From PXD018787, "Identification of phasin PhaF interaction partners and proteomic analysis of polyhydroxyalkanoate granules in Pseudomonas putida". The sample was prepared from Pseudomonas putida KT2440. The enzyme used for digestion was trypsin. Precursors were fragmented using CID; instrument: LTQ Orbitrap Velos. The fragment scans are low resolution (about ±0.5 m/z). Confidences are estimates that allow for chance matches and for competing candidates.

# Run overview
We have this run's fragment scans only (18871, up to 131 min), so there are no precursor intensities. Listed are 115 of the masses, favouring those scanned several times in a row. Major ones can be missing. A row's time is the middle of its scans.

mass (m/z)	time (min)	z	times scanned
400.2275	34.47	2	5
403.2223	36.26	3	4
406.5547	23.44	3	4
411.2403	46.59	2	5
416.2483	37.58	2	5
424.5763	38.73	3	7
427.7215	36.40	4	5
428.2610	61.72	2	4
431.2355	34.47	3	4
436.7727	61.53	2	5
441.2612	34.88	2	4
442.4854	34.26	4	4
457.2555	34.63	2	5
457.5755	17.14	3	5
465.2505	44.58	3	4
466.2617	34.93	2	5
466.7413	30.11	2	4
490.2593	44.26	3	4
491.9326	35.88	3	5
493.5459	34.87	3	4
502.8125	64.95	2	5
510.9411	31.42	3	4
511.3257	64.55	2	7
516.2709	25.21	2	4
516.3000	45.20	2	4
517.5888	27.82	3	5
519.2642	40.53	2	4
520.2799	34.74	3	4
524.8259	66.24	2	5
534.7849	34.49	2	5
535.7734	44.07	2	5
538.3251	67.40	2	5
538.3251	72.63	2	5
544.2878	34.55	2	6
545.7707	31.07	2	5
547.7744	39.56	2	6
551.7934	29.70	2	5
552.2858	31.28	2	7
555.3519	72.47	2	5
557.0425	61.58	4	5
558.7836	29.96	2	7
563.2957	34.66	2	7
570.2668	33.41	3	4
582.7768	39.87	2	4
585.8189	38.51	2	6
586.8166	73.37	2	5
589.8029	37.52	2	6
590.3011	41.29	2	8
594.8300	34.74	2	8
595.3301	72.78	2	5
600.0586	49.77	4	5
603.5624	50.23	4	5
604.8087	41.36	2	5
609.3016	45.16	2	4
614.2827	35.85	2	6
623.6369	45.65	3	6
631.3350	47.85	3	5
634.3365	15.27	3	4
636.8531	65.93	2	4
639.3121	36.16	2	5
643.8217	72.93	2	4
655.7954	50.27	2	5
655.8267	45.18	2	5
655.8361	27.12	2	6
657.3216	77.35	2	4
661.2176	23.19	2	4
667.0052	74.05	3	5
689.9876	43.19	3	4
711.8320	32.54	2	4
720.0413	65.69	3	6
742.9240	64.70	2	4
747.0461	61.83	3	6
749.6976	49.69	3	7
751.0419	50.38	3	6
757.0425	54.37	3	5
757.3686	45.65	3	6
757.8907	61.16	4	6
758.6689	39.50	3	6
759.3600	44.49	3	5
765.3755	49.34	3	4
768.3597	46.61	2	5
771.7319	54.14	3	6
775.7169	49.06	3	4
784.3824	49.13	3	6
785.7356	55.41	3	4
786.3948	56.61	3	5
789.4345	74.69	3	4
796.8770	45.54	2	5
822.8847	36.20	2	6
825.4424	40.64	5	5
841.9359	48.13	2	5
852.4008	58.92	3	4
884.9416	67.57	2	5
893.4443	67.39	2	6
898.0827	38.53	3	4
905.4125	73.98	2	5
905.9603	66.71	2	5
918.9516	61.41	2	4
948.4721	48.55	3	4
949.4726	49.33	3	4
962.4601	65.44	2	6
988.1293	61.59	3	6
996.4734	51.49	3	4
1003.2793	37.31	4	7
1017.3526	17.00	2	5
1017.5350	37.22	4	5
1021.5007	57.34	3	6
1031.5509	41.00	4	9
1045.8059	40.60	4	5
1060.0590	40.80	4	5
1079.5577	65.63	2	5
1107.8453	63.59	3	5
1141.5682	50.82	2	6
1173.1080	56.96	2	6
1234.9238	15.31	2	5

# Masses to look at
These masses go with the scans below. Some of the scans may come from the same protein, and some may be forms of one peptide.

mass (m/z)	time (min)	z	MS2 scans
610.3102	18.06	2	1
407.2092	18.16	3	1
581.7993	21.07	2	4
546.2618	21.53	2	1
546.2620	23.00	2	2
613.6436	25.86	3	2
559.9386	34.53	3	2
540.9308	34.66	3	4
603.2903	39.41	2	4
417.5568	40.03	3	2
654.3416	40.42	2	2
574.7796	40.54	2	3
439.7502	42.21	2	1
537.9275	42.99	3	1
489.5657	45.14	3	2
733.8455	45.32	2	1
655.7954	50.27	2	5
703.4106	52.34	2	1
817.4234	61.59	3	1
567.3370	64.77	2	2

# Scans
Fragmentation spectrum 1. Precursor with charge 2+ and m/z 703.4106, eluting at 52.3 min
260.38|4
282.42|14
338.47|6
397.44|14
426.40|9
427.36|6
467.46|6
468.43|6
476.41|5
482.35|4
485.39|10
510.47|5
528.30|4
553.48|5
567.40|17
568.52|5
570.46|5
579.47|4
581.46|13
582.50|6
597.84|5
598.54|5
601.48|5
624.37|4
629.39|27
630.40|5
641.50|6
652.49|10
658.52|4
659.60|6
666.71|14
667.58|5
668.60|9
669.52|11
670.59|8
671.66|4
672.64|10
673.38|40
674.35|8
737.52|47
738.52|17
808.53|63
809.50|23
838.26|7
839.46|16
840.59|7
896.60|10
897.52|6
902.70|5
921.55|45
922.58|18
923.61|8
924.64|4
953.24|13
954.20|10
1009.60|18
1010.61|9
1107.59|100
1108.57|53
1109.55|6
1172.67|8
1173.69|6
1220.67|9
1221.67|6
Proposed sequence: [Carbamidomethyl]-KIWLAGLGIYSK - fair or K[Carbamidomethyl]IWLAGLGIYSK - speculative
Protein: Polyhydroxyalkanoate granule-associated protein GA2 (PP_5007, Q88D21)
Fragment assignments for the first candidate: 397.44 = y3, 467.46 = b3-H2O, 468.43 = b3-NH3, 485.39 = b3, 510.47 = y4, 567.40 = y5, 568.52 = y5 M+1, 570.46 = a4, 581.46 = b4-NH3, 582.50 = b4-NH3 M+1, 598.54 = b4, 641.50 = a5, 652.49 = b5-NH3, 669.52 = b5, 737.52 = y7, 738.52 = y7 M+1, 808.53 = y8, 809.50 = y8 M+1, 839.46 = b7, 840.59 = b7 M+1, 896.60 = b8, 897.52 = b8 M+1, 921.55 = y9, 922.58 = y9 M+1, 1009.60 = b9, 1010.61 = b9 M+1, 1107.59 = y10, 1108.57 = y10 M+1, 1172.67 = b10, 1173.69 = b10 M+1, 1220.67 = y11, 1221.67 = y11 M+1

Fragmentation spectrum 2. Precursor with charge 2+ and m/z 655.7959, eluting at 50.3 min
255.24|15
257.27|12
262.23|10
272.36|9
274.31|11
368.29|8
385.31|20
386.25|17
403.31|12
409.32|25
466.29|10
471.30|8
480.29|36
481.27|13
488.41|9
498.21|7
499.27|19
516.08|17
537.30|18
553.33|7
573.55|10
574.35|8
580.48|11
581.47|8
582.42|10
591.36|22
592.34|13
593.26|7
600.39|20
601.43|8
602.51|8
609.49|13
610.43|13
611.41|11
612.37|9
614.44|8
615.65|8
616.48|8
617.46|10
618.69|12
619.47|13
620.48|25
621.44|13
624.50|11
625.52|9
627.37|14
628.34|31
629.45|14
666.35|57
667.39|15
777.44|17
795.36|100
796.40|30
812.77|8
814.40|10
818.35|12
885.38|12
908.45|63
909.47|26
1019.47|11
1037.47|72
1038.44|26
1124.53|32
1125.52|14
Proposed sequence: WSELEE[Carbamidomethyl]AFDK - tentative or WSELE[Carbamidomethyl]EAFDK - speculative
Protein: Polyhydroxyalkanoate granule-associated protein GA2 (PP_5007, Q88D21), if the peptide is right
Fragment assignments for the first candidate: 262.23 = y2, 403.31 = b3, 409.32 = y3, 480.29 = y4, 481.27 = y4 M+1, 498.21 = b4-H2O, 627.37 = b5-H2O, 666.35 = y5, 667.39 = y5 M+1, 795.36 = y6, 796.40 = y6 M+1, 908.45 = y7, 909.47 = y7 M+1, 1019.47 = y8-H2O, 1037.47 = y8, 1038.44 = y8 M+1, 1124.53 = y9, 1125.52 = y9 M+1

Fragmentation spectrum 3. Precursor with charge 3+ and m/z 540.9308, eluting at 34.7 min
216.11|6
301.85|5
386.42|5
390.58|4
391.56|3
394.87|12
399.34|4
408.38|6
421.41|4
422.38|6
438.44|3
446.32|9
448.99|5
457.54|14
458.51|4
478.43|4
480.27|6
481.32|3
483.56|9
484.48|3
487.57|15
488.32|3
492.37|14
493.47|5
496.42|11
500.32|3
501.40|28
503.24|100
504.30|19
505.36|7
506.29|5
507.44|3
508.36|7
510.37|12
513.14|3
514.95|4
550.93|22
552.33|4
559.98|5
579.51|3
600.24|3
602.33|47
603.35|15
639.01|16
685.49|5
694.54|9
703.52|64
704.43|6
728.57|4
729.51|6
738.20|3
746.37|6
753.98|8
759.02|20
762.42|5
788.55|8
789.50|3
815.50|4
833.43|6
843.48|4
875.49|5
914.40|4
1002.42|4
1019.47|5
Proposed sequence: NTEKEGSSWVGGIEK - firm
Protein: Polyhydroxyalkanoate granule-associated protein GA2 (PP_5007, Q88D21)
Fragment assignments: 216.11 = b2, 394.87 = y7²⁺, 438.44 = y8²⁺, 446.32 = y4, 501.40 = b9-H2O²⁺ or y10-H2O²⁺, 503.24 = y5, 504.30 = y5 M+1, 510.37 = b9²⁺ or y10²⁺, 550.93 = b10-H2O²⁺, 559.98 = b10²⁺, 602.33 = b5 or y6, 639.01 = y12²⁺, 694.54 = y13-H2O²⁺, 703.52 = y13²⁺, 746.37 = b7, 753.98 = y14²⁺, 788.55 = y7, 789.50 = y7 M+1, 833.43 = b8, 875.49 = y8

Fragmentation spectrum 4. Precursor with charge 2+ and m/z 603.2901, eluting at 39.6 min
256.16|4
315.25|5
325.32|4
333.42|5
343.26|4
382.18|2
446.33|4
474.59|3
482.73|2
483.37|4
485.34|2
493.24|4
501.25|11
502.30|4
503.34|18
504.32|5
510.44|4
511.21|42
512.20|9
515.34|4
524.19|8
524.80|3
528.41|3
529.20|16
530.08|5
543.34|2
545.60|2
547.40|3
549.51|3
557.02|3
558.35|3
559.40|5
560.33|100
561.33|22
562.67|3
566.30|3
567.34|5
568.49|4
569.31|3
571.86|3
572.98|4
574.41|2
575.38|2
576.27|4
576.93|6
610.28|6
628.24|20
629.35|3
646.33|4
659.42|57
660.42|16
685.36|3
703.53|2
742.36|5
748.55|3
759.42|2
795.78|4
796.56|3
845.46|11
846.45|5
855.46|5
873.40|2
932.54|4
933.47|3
Proposed sequence: EGSSWVGGIE[Carbamidomethyl]K - fair or EGSSWVGGIEK[Carbamidomethyl] - speculative
Protein: Polyhydroxyalkanoate granule-associated protein GA2 (PP_5007, Q88D21), if the peptide is right
Fragment assignments for the first candidate: 256.16 = b3-H2O, 315.25 = y2-H2O, 343.26 = b4-H2O, 446.33 = y3, 485.34 = y4-H2O, 501.25 = y9-H2O²⁺, 503.34 = y4, 504.32 = y4 M+1, 529.20 = b5-H2O, 530.08 = b5-H2O M+1, 543.34 = y5-NH3, 547.40 = b5, 560.33 = y5, 561.33 = y5 M+1, 628.24 = b6-H2O, 629.35 = b6-H2O M+1, 646.33 = b6, 659.42 = y6, 660.42 = y6 M+1, 685.36 = b7-H2O, 742.36 = b8-H2O, 845.46 = y7, 846.45 = y7 M+1, 855.46 = b9-H2O, 873.40 = b9, 932.54 = y8, 933.47 = y8 M+1

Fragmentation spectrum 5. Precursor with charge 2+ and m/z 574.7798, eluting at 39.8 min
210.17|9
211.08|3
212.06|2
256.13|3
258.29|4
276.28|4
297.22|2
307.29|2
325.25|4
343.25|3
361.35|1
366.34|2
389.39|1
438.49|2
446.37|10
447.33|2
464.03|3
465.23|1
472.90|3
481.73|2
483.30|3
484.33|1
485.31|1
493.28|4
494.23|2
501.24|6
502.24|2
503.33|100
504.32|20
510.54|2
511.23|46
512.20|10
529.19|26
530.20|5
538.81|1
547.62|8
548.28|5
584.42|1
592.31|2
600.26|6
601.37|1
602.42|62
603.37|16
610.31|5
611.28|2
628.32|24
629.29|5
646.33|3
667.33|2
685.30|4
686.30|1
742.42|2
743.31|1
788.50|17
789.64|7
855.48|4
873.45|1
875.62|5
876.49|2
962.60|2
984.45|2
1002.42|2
Against scan 3, the neutral mass is about 472.23 Da lighter. The peaks in common include scan 3's y4, y5, y7 and y8.
Proposed sequence: EGSSWVGGIEK - firm
Protein: Polyhydroxyalkanoate granule-associated protein GA2 (PP_5007, Q88D21)
Fragment assignments: 256.13 = b3-H2O, 258.29 = y2-H2O, 276.28 = y2, 343.25 = b4-H2O, 446.37 = y4, 447.33 = y4 M+1, 503.33 = y5, 504.32 = y5 M+1, 529.19 = b5-H2O, 530.20 = b5-H2O M+1, 602.42 = y6, 603.37 = y6 M+1, 628.32 = b6-H2O, 629.29 = b6-H2O M+1, 646.33 = b6, 685.30 = b7-H2O, 686.30 = b7-H2O M+1, 788.50 = y7, 789.64 = y7 M+1, 855.48 = b9-H2O, 875.62 = y8, 876.49 = y8 M+1, 962.60 = y9, 984.45 = b10-H2O

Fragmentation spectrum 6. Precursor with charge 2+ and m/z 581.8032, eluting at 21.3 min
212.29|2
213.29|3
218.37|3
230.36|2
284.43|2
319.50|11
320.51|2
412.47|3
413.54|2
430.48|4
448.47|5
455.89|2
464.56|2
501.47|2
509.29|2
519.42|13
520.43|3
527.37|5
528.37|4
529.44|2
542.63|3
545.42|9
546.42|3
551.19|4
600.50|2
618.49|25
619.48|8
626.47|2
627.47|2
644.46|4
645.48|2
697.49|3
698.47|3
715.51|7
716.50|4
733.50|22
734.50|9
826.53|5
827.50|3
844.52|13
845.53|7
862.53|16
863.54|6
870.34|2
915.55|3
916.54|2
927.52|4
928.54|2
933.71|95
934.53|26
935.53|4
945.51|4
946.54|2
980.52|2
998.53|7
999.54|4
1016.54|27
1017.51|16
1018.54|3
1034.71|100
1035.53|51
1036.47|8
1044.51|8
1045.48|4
Proposed sequence: KTAEDVAETAK - good
Protein: Polyhydroxyalkanoate granule-associated protein GA2 (PP_5007, Q88D21)
Fragment assignments: 212.29 = b2-H2O, 213.29 = b2-NH3, 218.37 = y2, 230.36 = b2, 284.43 = b3-NH3, 319.50 = y3, 412.47 = b4-H2O, 448.47 = y4, 501.47 = y5-H2O, 519.42 = y5, 520.43 = y5 M+1, 527.37 = b5-H2O, 545.42 = b5, 546.42 = b5 M+1, 600.50 = y6-H2O, 618.49 = y6, 619.48 = y6 M+1, 626.47 = b6-H2O, 644.46 = b6, 645.48 = b6 M+1, 697.49 = b7-H2O, 698.47 = b7-NH3, 733.50 = y7, 734.50 = y7 M+1, 826.53 = b8-H2O, 844.52 = b8, 862.53 = y8, 863.54 = y8 M+1, 915.55 = y9-H2O, 927.52 = b9-H2O, 933.71 = y9, 934.53 = y9 M+1, 945.51 = b9, 946.54 = b9 M+1, 998.53 = b10-H2O, 1016.54 = b10, 1017.51 = b10 M+1, 1034.71 = y10, 1035.53 = y10 M+1

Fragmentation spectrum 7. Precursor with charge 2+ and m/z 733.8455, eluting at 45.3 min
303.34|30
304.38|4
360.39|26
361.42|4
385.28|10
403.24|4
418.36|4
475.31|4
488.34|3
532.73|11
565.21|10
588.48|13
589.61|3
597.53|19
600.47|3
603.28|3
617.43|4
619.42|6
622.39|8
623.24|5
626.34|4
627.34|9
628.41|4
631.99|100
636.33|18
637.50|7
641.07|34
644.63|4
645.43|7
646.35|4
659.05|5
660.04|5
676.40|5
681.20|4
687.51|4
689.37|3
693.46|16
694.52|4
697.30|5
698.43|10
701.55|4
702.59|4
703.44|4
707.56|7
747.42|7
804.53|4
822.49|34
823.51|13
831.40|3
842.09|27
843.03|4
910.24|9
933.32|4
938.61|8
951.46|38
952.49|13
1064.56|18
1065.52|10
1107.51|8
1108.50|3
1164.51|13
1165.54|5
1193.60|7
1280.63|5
Proposed sequence: WSELEE[Carbamidomethyl]AFDKR - tentative or WSELEEAFD[Carbamidomethyl]KR - speculative or WSELEEAFDK[Carbamidomethyl]R - speculative
Protein: Polyhydroxyalkanoate granule-associated protein GA2 (PP_5007, Q88D21), if the peptide is right
Fragment assignments for the first candidate: 303.34 = y2, 385.28 = b3-H2O, 403.24 = b3, 418.36 = y3, 488.34 = a4, 532.73 = y8²⁺, 565.21 = y4, 588.48 = y9-H2O²⁺, 597.53 = y9²⁺, 619.42 = y5-NH3, 627.34 = b5-H2O, 628.41 = b5-H2O M+1, 631.99 = y10-H2O²⁺, 636.33 = y5, 637.50 = y5 M+1, 641.07 = y10²⁺, 645.43 = b5, 822.49 = y6, 823.51 = y6 M+1, 831.40 = b6, 951.46 = y7, 952.49 = y7 M+1, 1064.56 = y8, 1065.52 = y8 M+1, 1164.51 = b9, 1165.54 = b9 M+1, 1193.60 = y9, 1280.63 = y10

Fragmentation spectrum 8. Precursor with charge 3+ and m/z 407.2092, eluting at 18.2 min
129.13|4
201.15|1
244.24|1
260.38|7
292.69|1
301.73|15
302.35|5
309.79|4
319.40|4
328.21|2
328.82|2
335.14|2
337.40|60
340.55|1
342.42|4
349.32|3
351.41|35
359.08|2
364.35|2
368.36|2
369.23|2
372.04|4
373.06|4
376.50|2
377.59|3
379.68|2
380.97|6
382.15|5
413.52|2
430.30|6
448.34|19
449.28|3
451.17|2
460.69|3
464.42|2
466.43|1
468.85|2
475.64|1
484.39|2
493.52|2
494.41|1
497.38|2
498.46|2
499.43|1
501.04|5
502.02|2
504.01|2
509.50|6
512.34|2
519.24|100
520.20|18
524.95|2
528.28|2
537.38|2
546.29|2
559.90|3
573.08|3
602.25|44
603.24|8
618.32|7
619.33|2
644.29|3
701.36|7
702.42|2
Proposed sequence: KTAE[Carbamidomethyl]DVAETAK - tentative or KTAED[Carbamidomethyl]VAETAK - speculative or [Carbamidomethyl]-KTAEDVAETAK - speculative
Protein: Polyhydroxyalkanoate granule-associated protein GA2 (PP_5007, Q88D21), if the peptide is right
Fragment assignments for the first candidate: 129.13 = y1-H2O, 260.38 = y5²⁺, 301.73 = b5²⁺, 309.79 = y6²⁺, 351.41 = b6²⁺, 430.30 = y4-H2O, 448.34 = y4, 449.28 = y4 M+1, 519.24 = y5, 520.20 = y5 M+1, 602.25 = b5, 603.24 = b5 M+1, 618.32 = y6, 619.33 = y6 M+1, 701.36 = b6, 702.42 = b6 M+1

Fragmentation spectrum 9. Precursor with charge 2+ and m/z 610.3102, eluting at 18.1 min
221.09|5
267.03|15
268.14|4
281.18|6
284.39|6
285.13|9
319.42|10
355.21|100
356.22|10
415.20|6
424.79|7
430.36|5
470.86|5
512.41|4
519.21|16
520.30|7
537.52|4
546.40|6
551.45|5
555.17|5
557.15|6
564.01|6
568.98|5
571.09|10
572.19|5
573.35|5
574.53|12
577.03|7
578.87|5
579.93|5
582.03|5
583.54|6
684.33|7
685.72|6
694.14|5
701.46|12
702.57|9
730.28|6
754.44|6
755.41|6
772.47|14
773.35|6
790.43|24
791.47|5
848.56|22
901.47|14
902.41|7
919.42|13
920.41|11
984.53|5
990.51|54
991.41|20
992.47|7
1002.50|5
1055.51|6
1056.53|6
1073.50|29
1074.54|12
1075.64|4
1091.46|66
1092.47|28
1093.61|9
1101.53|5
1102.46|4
Against scan 6, the neutral mass is about 57.01 Da heavier. Recurring here: scan 6's y3 and y5. Shifted by that mass: scan 6's b6 to 701.46, b8 to 901.47, b9 to 1002.50, b10 to 1073.50, y7 to 790.43.
Proposed sequence: KTAED[Carbamidomethyl]VAETAK - fair
Protein: Polyhydroxyalkanoate granule-associated protein GA2 (PP_5007, Q88D21), if the peptide is right
Fragment assignments: 284.39 = b3-NH3, 319.42 = y3, 519.21 = y5, 520.30 = y5 M+1, 546.40 = y10²⁺, 684.33 = b6-NH3, 701.46 = b6, 754.44 = b7-H2O, 772.47 = b7, 790.43 = y7, 791.47 = y7 M+1, 901.47 = b8, 919.42 = y8, 984.53 = b9-H2O, 990.51 = y9, 991.41 = y9 M+1, 1002.50 = b9, 1055.51 = b10-H2O, 1073.50 = b10, 1074.54 = b10 M+1, 1091.46 = y10, 1092.47 = y10 M+1

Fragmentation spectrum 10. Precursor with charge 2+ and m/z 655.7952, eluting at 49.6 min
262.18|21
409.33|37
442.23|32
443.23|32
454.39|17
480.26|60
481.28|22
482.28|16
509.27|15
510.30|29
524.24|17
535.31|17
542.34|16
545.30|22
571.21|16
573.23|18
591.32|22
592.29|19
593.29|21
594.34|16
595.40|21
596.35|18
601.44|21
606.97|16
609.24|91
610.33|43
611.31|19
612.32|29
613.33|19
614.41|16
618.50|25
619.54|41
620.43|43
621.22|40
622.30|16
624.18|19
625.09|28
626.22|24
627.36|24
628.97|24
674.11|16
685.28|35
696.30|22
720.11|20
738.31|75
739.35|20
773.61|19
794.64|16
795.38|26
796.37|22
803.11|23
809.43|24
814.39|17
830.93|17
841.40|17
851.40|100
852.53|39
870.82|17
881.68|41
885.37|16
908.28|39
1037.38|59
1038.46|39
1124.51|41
Proposed sequence: WSE[Carbamidomethyl]LEEAFDK - fair
Protein: Polyhydroxyalkanoate granule-associated protein GA2 (PP_5007, Q88D21), if the peptide is right
Fragment assignments: 262.18 = y2, 409.33 = y3, 442.23 = b3-H2O, 480.26 = y4, 481.28 = y4 M+1, 545.30 = a4, 573.23 = b4, 609.24 = y5, 610.33 = y5 M+1, 738.31 = y6, 739.35 = y6 M+1, 851.40 = y7, 852.53 = y7 M+1, 1037.38 = y8, 1038.46 = y8 M+1, 1124.51 = y9

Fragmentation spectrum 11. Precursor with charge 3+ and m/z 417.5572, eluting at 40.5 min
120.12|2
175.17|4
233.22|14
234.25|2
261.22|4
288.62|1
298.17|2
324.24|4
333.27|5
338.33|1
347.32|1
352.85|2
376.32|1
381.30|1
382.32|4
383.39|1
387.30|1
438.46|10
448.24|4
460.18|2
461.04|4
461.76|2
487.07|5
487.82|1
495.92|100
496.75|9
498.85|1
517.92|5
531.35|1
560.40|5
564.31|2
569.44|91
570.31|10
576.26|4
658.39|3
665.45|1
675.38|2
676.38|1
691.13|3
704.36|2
Proposed sequence: LFDSLVKDGEK - firm
Protein: Polyhydroxyalkanoate granule-associated protein GA2 (PP_5007, Q88D21)
Fragment assignments: 233.22 = a2, 261.22 = b2, 333.27 = y3, 438.46 = y8²⁺, 448.24 = y4, 495.92 = y9²⁺, 560.40 = y10-H2O²⁺, 569.44 = y10²⁺, 658.39 = y6-NH3

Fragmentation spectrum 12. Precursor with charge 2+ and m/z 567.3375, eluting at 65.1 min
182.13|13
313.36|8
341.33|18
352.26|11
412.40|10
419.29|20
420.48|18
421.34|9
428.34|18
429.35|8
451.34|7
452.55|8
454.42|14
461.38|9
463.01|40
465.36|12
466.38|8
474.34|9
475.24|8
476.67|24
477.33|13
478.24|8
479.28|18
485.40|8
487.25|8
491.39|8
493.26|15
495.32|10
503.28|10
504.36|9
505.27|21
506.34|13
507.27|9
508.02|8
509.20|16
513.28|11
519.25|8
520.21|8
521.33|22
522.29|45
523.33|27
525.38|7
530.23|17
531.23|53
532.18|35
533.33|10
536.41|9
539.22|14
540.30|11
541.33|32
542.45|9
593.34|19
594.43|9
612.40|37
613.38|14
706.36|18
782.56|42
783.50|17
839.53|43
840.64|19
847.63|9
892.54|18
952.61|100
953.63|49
Proposed sequence: KIWLAGLGIY - firm
Protein: Polyhydroxyalkanoate granule-associated protein GA2 (PP_5007, Q88D21)
Fragment assignments: 182.13 = y1, 352.26 = y3, 428.34 = b3, 465.36 = y4, 513.28 = a4, 522.29 = y5, 541.33 = b4, 542.45 = b4 M+1, 593.34 = y6, 612.40 = b5, 613.38 = b5 M+1, 706.36 = y7, 782.56 = b7, 783.50 = b7 M+1, 839.53 = b8, 840.64 = b8 M+1, 892.54 = y8, 952.61 = b9, 953.63 = b9 M+1

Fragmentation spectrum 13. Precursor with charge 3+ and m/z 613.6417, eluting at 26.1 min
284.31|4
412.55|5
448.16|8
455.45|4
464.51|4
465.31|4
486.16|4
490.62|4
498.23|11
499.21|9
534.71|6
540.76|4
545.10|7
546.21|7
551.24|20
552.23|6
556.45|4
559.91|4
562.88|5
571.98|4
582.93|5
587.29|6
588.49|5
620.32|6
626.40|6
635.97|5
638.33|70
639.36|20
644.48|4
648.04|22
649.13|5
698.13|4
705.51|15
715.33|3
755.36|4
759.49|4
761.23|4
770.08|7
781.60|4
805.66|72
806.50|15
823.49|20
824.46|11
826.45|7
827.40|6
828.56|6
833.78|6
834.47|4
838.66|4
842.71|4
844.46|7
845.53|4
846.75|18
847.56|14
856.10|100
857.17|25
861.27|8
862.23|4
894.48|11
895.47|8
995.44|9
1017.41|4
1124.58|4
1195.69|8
Against scan 6, the neutral mass is about 676.31 Da heavier. Recurring here: that scan's b6 and b8. Moved by the same mass: that scan's y2 to 894.48 (y8 here), y3 to 995.44 (y9 here), y4 to 1124.58 (y10 here), y5 to 1195.69 (y11 here).
Proposed sequence: KTAEDVAETAK[Carbamidomethyl]SSTTSR - fair
Protein: Polyhydroxyalkanoate granule-associated protein GA2 (PP_5007, Q88D21), if the peptide is right
Fragment assignments: 498.23 = y9²⁺, 551.24 = y5, 552.23 = y5 M+1, 562.88 = y10²⁺, 620.32 = y6-H2O, 626.40 = b6-H2O, 638.33 = y6, 639.36 = y6 M+1, 644.48 = b6, 648.04 = y12²⁺, 705.51 = y13²⁺, 715.33 = b7, 770.08 = y14²⁺, 805.66 = y15²⁺, 823.49 = y7, 824.46 = y7 M+1, 826.45 = b8-H2O, 844.46 = b8, 845.53 = b8 M+1, 856.10 = y16²⁺, 894.48 = y8, 895.47 = y8 M+1, 995.44 = y9, 1124.58 = y10, 1195.69 = y11

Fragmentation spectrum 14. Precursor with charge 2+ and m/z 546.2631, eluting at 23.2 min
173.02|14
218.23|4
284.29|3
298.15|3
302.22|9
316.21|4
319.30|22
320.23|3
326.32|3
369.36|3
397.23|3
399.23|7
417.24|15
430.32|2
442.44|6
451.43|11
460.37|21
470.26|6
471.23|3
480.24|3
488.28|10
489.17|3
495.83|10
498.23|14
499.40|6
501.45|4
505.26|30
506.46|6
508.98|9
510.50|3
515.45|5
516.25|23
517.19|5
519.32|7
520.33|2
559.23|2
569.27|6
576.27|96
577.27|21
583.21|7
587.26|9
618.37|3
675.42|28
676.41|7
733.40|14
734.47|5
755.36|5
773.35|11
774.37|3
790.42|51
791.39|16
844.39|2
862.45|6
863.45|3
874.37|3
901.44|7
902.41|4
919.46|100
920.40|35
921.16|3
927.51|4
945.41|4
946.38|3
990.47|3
Against scan 6, this peptide measures about 71.08 Da lighter. Recurring here: scan 6's y2 and y3. Moved by the same mass: that scan's b8 to 773.35 (b7 here), b9 to 874.37 (b8 here), b10 to 945.41 (b9 here).
Proposed sequence: TAEDVAE[Carbamidomethyl]TAK - good
Protein: Polyhydroxyalkanoate granule-associated protein GA2 (PP_5007, Q88D21)
Fragment assignments: 173.02 = b2, 218.23 = y2, 284.29 = b3-H2O, 302.22 = b3 or y3-NH3, 319.30 = y3, 399.23 = b4-H2O, 417.24 = b4, 451.43 = y8-H2O²⁺, 460.37 = y8²⁺, 488.28 = y4-NH3 or a5, 495.83 = y9²⁺, 498.23 = b5-H2O, 499.40 = b5-H2O M+1, 505.26 = y4, 516.25 = b5, 517.19 = b5 M+1, 569.27 = b6-H2O, 576.27 = y5, 577.27 = y5 M+1, 587.26 = b6, 675.42 = y6, 676.41 = y6 M+1, 755.36 = b7-H2O, 773.35 = b7, 774.37 = b7 M+1, 790.42 = y7, 791.39 = y7 M+1, 874.37 = b8, 901.44 = y8-H2O, 919.46 = y8, 920.40 = y8 M+1, 927.51 = b9-H2O, 945.41 = b9, 946.38 = b9 M+1, 990.47 = y9

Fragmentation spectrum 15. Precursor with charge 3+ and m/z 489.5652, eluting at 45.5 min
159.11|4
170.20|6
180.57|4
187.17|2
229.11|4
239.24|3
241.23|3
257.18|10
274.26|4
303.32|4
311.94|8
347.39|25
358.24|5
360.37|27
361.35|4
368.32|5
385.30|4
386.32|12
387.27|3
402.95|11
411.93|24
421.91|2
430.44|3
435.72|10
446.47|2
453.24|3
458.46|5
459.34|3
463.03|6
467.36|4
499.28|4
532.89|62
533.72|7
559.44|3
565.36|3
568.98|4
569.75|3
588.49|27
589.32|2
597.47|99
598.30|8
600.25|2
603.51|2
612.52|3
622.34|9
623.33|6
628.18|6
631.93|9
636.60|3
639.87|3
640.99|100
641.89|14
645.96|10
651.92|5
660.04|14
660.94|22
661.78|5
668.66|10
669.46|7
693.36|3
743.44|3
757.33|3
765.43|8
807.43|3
Proposed sequence: WSELEEAFDK[Carbamidomethyl]R - tentative or WSELEEAFD[Carbamidomethyl]KR - speculative
Protein: Polyhydroxyalkanoate granule-associated protein GA2 (PP_5007, Q88D21), if the peptide is right
Fragment assignments for the first candidate: 274.26 = b2, 347.39 = y5²⁺, 360.37 = y2, 361.35 = y2 M+1, 402.95 = y6-H2O²⁺ or b3, 411.93 = y6²⁺, 532.89 = y8²⁺, 588.49 = y9-H2O²⁺, 597.47 = y9²⁺, 622.34 = y4, 631.93 = y10-H2O²⁺, 640.99 = y10²⁺, 693.36 = y5

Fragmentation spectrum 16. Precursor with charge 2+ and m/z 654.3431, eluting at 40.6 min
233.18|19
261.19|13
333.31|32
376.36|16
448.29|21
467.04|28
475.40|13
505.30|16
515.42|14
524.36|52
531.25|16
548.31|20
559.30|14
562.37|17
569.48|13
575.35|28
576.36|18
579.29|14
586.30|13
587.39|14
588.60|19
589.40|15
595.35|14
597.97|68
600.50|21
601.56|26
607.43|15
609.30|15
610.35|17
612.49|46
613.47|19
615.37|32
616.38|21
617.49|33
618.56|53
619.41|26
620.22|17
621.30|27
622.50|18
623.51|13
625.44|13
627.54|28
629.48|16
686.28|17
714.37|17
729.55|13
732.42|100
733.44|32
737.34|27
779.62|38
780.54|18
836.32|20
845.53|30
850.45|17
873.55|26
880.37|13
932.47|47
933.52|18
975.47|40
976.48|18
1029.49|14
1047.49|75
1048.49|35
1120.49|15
Proposed sequence: LFDSLVKD[Carbamidomethyl]GEK - tentative or LFDSLVK[Carbamidomethyl]DGEK - speculative
Protein: Polyhydroxyalkanoate granule-associated protein GA2 (PP_5007, Q88D21), if the peptide is right
Fragment assignments for the first candidate: 233.18 = a2, 261.19 = b2, 333.31 = y3, 505.30 = y4, 524.36 = y9²⁺, 548.31 = a5, 597.97 = y10²⁺, 714.37 = y6-H2O, 732.42 = y6, 733.44 = y6 M+1, 845.53 = y7, 932.47 = y8, 933.52 = y8 M+1, 975.47 = b8, 976.48 = b8 M+1, 1029.49 = y9-H2O, 1047.49 = y9, 1048.49 = y9 M+1

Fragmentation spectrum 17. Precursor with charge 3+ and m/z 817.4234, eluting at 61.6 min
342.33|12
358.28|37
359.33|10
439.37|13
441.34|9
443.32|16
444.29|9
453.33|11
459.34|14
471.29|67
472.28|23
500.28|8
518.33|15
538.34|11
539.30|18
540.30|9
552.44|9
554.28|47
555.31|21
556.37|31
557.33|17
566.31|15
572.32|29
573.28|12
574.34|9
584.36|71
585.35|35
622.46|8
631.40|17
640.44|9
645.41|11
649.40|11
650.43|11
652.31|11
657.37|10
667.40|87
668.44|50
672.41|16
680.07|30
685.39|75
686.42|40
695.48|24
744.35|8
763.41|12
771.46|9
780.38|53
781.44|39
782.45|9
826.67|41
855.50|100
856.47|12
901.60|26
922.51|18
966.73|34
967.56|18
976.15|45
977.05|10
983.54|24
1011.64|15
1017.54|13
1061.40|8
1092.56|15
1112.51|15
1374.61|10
Proposed sequence: EEAVAPTTPPVPSAEETLLTEIR - good
Protein: Large-conductance mechanosensitive channel (mscL, Q88E23)
Fragment assignments: 500.28 = b5, 518.33 = y4, 552.44 = y9²⁺, 631.40 = y5 or y11²⁺, 680.07 = y12²⁺, 744.35 = y6, 826.67 = y15²⁺, 901.60 = b18-H2O²⁺, 976.15 = y18²⁺, 1011.64 = y19²⁺, 1017.54 = b20²⁺, 1061.40 = y20²⁺, 1092.56 = b11

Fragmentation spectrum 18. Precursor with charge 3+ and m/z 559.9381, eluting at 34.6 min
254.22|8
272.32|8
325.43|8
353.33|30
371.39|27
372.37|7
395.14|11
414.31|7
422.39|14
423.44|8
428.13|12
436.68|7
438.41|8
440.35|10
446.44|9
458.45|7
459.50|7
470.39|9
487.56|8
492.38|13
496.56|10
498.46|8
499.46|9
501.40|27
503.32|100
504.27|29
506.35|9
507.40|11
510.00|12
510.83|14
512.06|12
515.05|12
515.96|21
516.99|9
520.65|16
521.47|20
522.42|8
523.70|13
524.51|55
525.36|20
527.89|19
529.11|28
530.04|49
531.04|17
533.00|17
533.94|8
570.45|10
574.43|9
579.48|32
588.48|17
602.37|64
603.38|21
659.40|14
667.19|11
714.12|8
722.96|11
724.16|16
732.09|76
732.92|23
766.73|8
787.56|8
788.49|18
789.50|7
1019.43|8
Proposed sequence: NTEKE[Carbamidomethyl]GSSWVGGIEK - speculative or NTEK[Carbamidomethyl]EGSSWVGGIEK - speculative or NTE[Carbamidomethyl]KEGSSWVGGIEK - speculative or [Carbamidomethyl]-NTEKEGSSWVGGIEK - speculative
Protein: Polyhydroxyalkanoate granule-associated protein GA2 (PP_5007, Q88D21), if the peptide is right
Fragment assignments for the first candidate: 395.14 = y7²⁺, 436.68 = b8-H2O²⁺, 438.41 = y8²⁺, 446.44 = y4, 503.32 = y5, 504.27 = y5 M+1, 530.04 = b9-H2O²⁺, 579.48 = b10-H2O²⁺, 588.48 = b10²⁺, 602.37 = y6, 659.40 = b5, 732.09 = y13²⁺, 766.73 = b14²⁺, 788.49 = y7, 789.50 = y7 M+1, 1019.43 = y10

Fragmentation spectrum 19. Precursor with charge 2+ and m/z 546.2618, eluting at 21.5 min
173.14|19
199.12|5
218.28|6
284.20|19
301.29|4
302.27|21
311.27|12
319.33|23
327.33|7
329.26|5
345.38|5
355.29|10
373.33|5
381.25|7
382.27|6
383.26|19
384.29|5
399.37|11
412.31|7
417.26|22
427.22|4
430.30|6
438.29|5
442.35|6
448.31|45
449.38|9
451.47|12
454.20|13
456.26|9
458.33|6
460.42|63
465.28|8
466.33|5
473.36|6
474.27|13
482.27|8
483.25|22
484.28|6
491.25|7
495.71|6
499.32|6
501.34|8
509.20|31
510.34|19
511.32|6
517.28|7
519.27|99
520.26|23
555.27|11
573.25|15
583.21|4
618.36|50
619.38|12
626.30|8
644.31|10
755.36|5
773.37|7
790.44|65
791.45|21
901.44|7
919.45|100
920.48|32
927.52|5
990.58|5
Same precursor as scan 14, but 2 min earlier. A modification may sit on another residue here, which would move the fragments between the two sites. The peaks in common include scan 14's b2, y2, y3, y7, y8, y8²⁺ and y9.
Proposed sequence: TAED[Carbamidomethyl]VAETAK - good
Protein: Polyhydroxyalkanoate granule-associated protein GA2 (PP_5007, Q88D21)
Fragment assignments: 173.14 = b2, 218.28 = y2, 284.20 = b3-H2O, 302.27 = b3, 319.33 = y3, 430.30 = y4-H2O, 448.31 = y4, 449.38 = y4 M+1, 456.26 = b4-H2O, 460.42 = y8²⁺, 474.27 = b4, 501.34 = y5-H2O, 519.27 = y5, 520.26 = y5 M+1, 555.27 = b5-H2O, 573.25 = b5, 618.36 = y6, 619.38 = y6 M+1, 626.30 = b6-H2O, 644.31 = b6, 755.36 = b7-H2O, 790.44 = y7, 791.45 = y7 M+1, 901.44 = y8-H2O, 919.45 = y8, 920.48 = y8 M+1, 927.52 = b9-H2O, 990.58 = y9

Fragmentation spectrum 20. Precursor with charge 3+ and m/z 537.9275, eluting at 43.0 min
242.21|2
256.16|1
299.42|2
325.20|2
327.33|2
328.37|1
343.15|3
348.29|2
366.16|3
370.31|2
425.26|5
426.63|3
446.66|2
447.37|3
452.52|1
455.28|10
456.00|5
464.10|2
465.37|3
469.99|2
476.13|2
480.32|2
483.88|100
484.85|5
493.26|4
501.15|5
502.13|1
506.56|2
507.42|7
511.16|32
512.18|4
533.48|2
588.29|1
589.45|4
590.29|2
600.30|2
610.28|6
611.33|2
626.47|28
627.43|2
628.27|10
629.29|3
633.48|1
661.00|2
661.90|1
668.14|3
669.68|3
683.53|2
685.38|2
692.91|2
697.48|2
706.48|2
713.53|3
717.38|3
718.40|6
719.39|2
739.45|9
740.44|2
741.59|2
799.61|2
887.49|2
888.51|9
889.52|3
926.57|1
Proposed sequence: EGSSWVGGIEK[Carbamidomethyl]YSR - fair or EGSSWVGGIE[Carbamidomethyl]KYSR - speculative
Protein: Polyhydroxyalkanoate granule-associated protein GA2 (PP_5007, Q88D21)
Fragment assignments for the first candidate: 425.26 = y3, 455.28 = y7²⁺, 483.88 = y8²⁺, 533.48 = y9²⁺, 610.28 = y4, 611.33 = y4 M+1, 626.47 = y10²⁺, 628.27 = b6-H2O, 629.29 = b6-H2O M+1, 713.53 = y12²⁺, 739.45 = y5, 740.44 = y5 M+1

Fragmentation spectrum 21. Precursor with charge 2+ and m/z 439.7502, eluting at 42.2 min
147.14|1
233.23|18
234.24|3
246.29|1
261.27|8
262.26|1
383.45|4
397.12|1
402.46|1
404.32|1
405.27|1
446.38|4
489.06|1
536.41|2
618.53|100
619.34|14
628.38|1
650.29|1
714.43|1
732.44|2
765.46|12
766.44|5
Proposed sequence: LFD[Carbamidomethyl]SLVK - good
Protein: Polyhydroxyalkanoate granule-associated protein GA2 (PP_5007, Q88D21)
Fragment assignments: 147.14 = y1, 233.23 = a2, 246.29 = y2, 261.27 = b2, 383.45 = y6²⁺, 446.38 = y4, 618.53 = y5, 619.34 = y5 M+1, 714.43 = b6-H2O, 732.44 = b6, 765.46 = y6, 766.44 = y6 M+1

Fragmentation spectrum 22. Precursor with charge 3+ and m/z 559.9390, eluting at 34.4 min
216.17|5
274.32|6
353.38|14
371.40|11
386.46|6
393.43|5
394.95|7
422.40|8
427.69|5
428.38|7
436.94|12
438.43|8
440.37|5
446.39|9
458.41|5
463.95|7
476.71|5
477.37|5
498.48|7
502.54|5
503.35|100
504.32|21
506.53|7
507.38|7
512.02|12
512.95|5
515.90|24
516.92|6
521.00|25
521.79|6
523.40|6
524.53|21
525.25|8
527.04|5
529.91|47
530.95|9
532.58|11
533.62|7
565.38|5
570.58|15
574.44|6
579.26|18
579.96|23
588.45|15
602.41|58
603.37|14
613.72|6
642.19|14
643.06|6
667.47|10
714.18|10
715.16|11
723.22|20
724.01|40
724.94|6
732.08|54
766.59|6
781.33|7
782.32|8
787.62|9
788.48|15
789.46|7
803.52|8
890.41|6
Proposed sequence: NTEKE[Carbamidomethyl]GSSWVGGIEK - tentative or NTEK[Carbamidomethyl]EGSSWVGGIEK - speculative or NTE[Carbamidomethyl]KEGSSWVGGIEK - speculative
Protein: Polyhydroxyalkanoate granule-associated protein GA2 (PP_5007, Q88D21), if the peptide is right
Fragment assignments for the first candidate: 216.17 = b2, 394.95 = y7²⁺, 428.38 = y4-H2O, 436.94 = b8-H2O²⁺, 438.43 = y8²⁺, 446.39 = y4, 503.35 = y5, 504.32 = y5 M+1, 529.91 = b9-H2O²⁺, 588.45 = b10²⁺, 602.41 = y6, 667.47 = y12²⁺, 732.08 = y13²⁺, 766.59 = b14²⁺, 788.48 = y7, 789.46 = y7 M+1, 803.52 = b7, 890.41 = b8

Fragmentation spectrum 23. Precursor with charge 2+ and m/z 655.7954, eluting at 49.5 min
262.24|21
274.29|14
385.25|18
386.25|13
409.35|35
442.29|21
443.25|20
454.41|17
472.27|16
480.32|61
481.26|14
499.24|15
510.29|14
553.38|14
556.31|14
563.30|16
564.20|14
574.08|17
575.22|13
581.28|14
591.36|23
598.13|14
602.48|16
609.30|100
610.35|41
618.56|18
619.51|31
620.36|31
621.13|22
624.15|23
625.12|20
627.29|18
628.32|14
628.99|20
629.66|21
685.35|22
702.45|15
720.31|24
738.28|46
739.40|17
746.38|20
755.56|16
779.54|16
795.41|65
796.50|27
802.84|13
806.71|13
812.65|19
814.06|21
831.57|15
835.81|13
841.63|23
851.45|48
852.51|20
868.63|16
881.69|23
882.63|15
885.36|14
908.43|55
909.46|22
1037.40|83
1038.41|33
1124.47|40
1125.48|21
Proposed sequence: WSE[Carbamidomethyl]LEEAFDK - tentative or WSELE[Carbamidomethyl]EAFDK - speculative
Protein: Polyhydroxyalkanoate granule-associated protein GA2 (PP_5007, Q88D21), if the peptide is right
Fragment assignments for the first candidate: 262.24 = y2, 274.29 = b2, 409.35 = y3, 442.29 = b3-H2O, 480.32 = y4, 481.26 = y4 M+1, 609.30 = y5, 610.35 = y5 M+1, 702.45 = b5, 720.31 = y6-H2O, 738.28 = y6, 739.40 = y6 M+1, 851.45 = y7, 852.51 = y7 M+1, 1037.40 = y8, 1038.41 = y8 M+1, 1124.47 = y9, 1125.48 = y9 M+1

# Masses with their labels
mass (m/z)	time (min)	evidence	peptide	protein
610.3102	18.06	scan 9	KTAED[Carbamidomethyl]VAETAK (uncertain)	Polyhydroxyalkanoate granule-associated protein GA2 (Q88D21), if the peptide is right
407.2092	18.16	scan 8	KTAE[Carbamidomethyl]DVAETAK (only a guess)	Polyhydroxyalkanoate granule-associated protein GA2 (Q88D21), if the peptide is right
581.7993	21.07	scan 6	KTAEDVAETAK	Polyhydroxyalkanoate granule-associated protein GA2 (Q88D21)
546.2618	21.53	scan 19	TAED[Carbamidomethyl]VAETAK	Polyhydroxyalkanoate granule-associated protein GA2 (Q88D21)
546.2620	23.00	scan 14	TAEDVAE[Carbamidomethyl]TAK	Polyhydroxyalkanoate granule-associated protein GA2 (Q88D21)
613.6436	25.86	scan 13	KTAEDVAETAK[Carbamidomethyl]SSTTSR (uncertain)	Polyhydroxyalkanoate granule-associated protein GA2 (Q88D21), if the peptide is right
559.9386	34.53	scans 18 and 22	NTEKE[Carbamidomethyl]GSSWVGGIEK (only a guess)	Polyhydroxyalkanoate granule-associated protein GA2 (Q88D21), if the peptide is right
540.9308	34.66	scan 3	NTEKEGSSWVGGIEK	Polyhydroxyalkanoate granule-associated protein GA2 (Q88D21)
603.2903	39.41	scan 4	EGSSWVGGIE[Carbamidomethyl]K (uncertain)	Polyhydroxyalkanoate granule-associated protein GA2 (Q88D21), if the peptide is right
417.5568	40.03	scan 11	LFDSLVKDGEK	Polyhydroxyalkanoate granule-associated protein GA2 (Q88D21)
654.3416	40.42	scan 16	LFDSLVKD[Carbamidomethyl]GEK (only a guess)	Polyhydroxyalkanoate granule-associated protein GA2 (Q88D21), if the peptide is right
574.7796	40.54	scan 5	EGSSWVGGIEK	Polyhydroxyalkanoate granule-associated protein GA2 (Q88D21)
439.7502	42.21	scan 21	LFD[Carbamidomethyl]SLVK	Polyhydroxyalkanoate granule-associated protein GA2 (Q88D21)
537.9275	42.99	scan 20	EGSSWVGGIEK[Carbamidomethyl]YSR (site uncertain)	Polyhydroxyalkanoate granule-associated protein GA2 (Q88D21)
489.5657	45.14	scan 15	WSELEEAFDK[Carbamidomethyl]R (uncertain)	Polyhydroxyalkanoate granule-associated protein GA2 (Q88D21), if the peptide is right
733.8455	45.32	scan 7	WSELEE[Carbamidomethyl]AFDKR (only a guess)	Polyhydroxyalkanoate granule-associated protein GA2 (Q88D21), if the peptide is right
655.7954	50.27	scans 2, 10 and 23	WSE[Carbamidomethyl]LEEAFDK (uncertain)	Polyhydroxyalkanoate granule-associated protein GA2 (Q88D21), if the peptide is right
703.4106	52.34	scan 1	[Carbamidomethyl]-KIWLAGLGIYSK (site uncertain)	Polyhydroxyalkanoate granule-associated protein GA2 (Q88D21)
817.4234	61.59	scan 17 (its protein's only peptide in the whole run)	EEAVAPTTPPVPSAEETLLTEIR	mscL (rests on one peptide)
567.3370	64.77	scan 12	KIWLAGLGIY	Polyhydroxyalkanoate granule-associated protein GA2 (Q88D21)

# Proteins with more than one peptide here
- Scans 1, 3, 5, 6, 11, 12, 14, 19, 20 and 21: 9 peptides of Polyhydroxyalkanoate granule-associated protein GA2 (PP_5007, Q88D21). These scans cover residues 6-35, 43-53 and 60-70 of its 261 residues. Scans 2, 4, 7, 8, 9, 10, 13, 15, 16, 18, 22 and 23 may belong here too.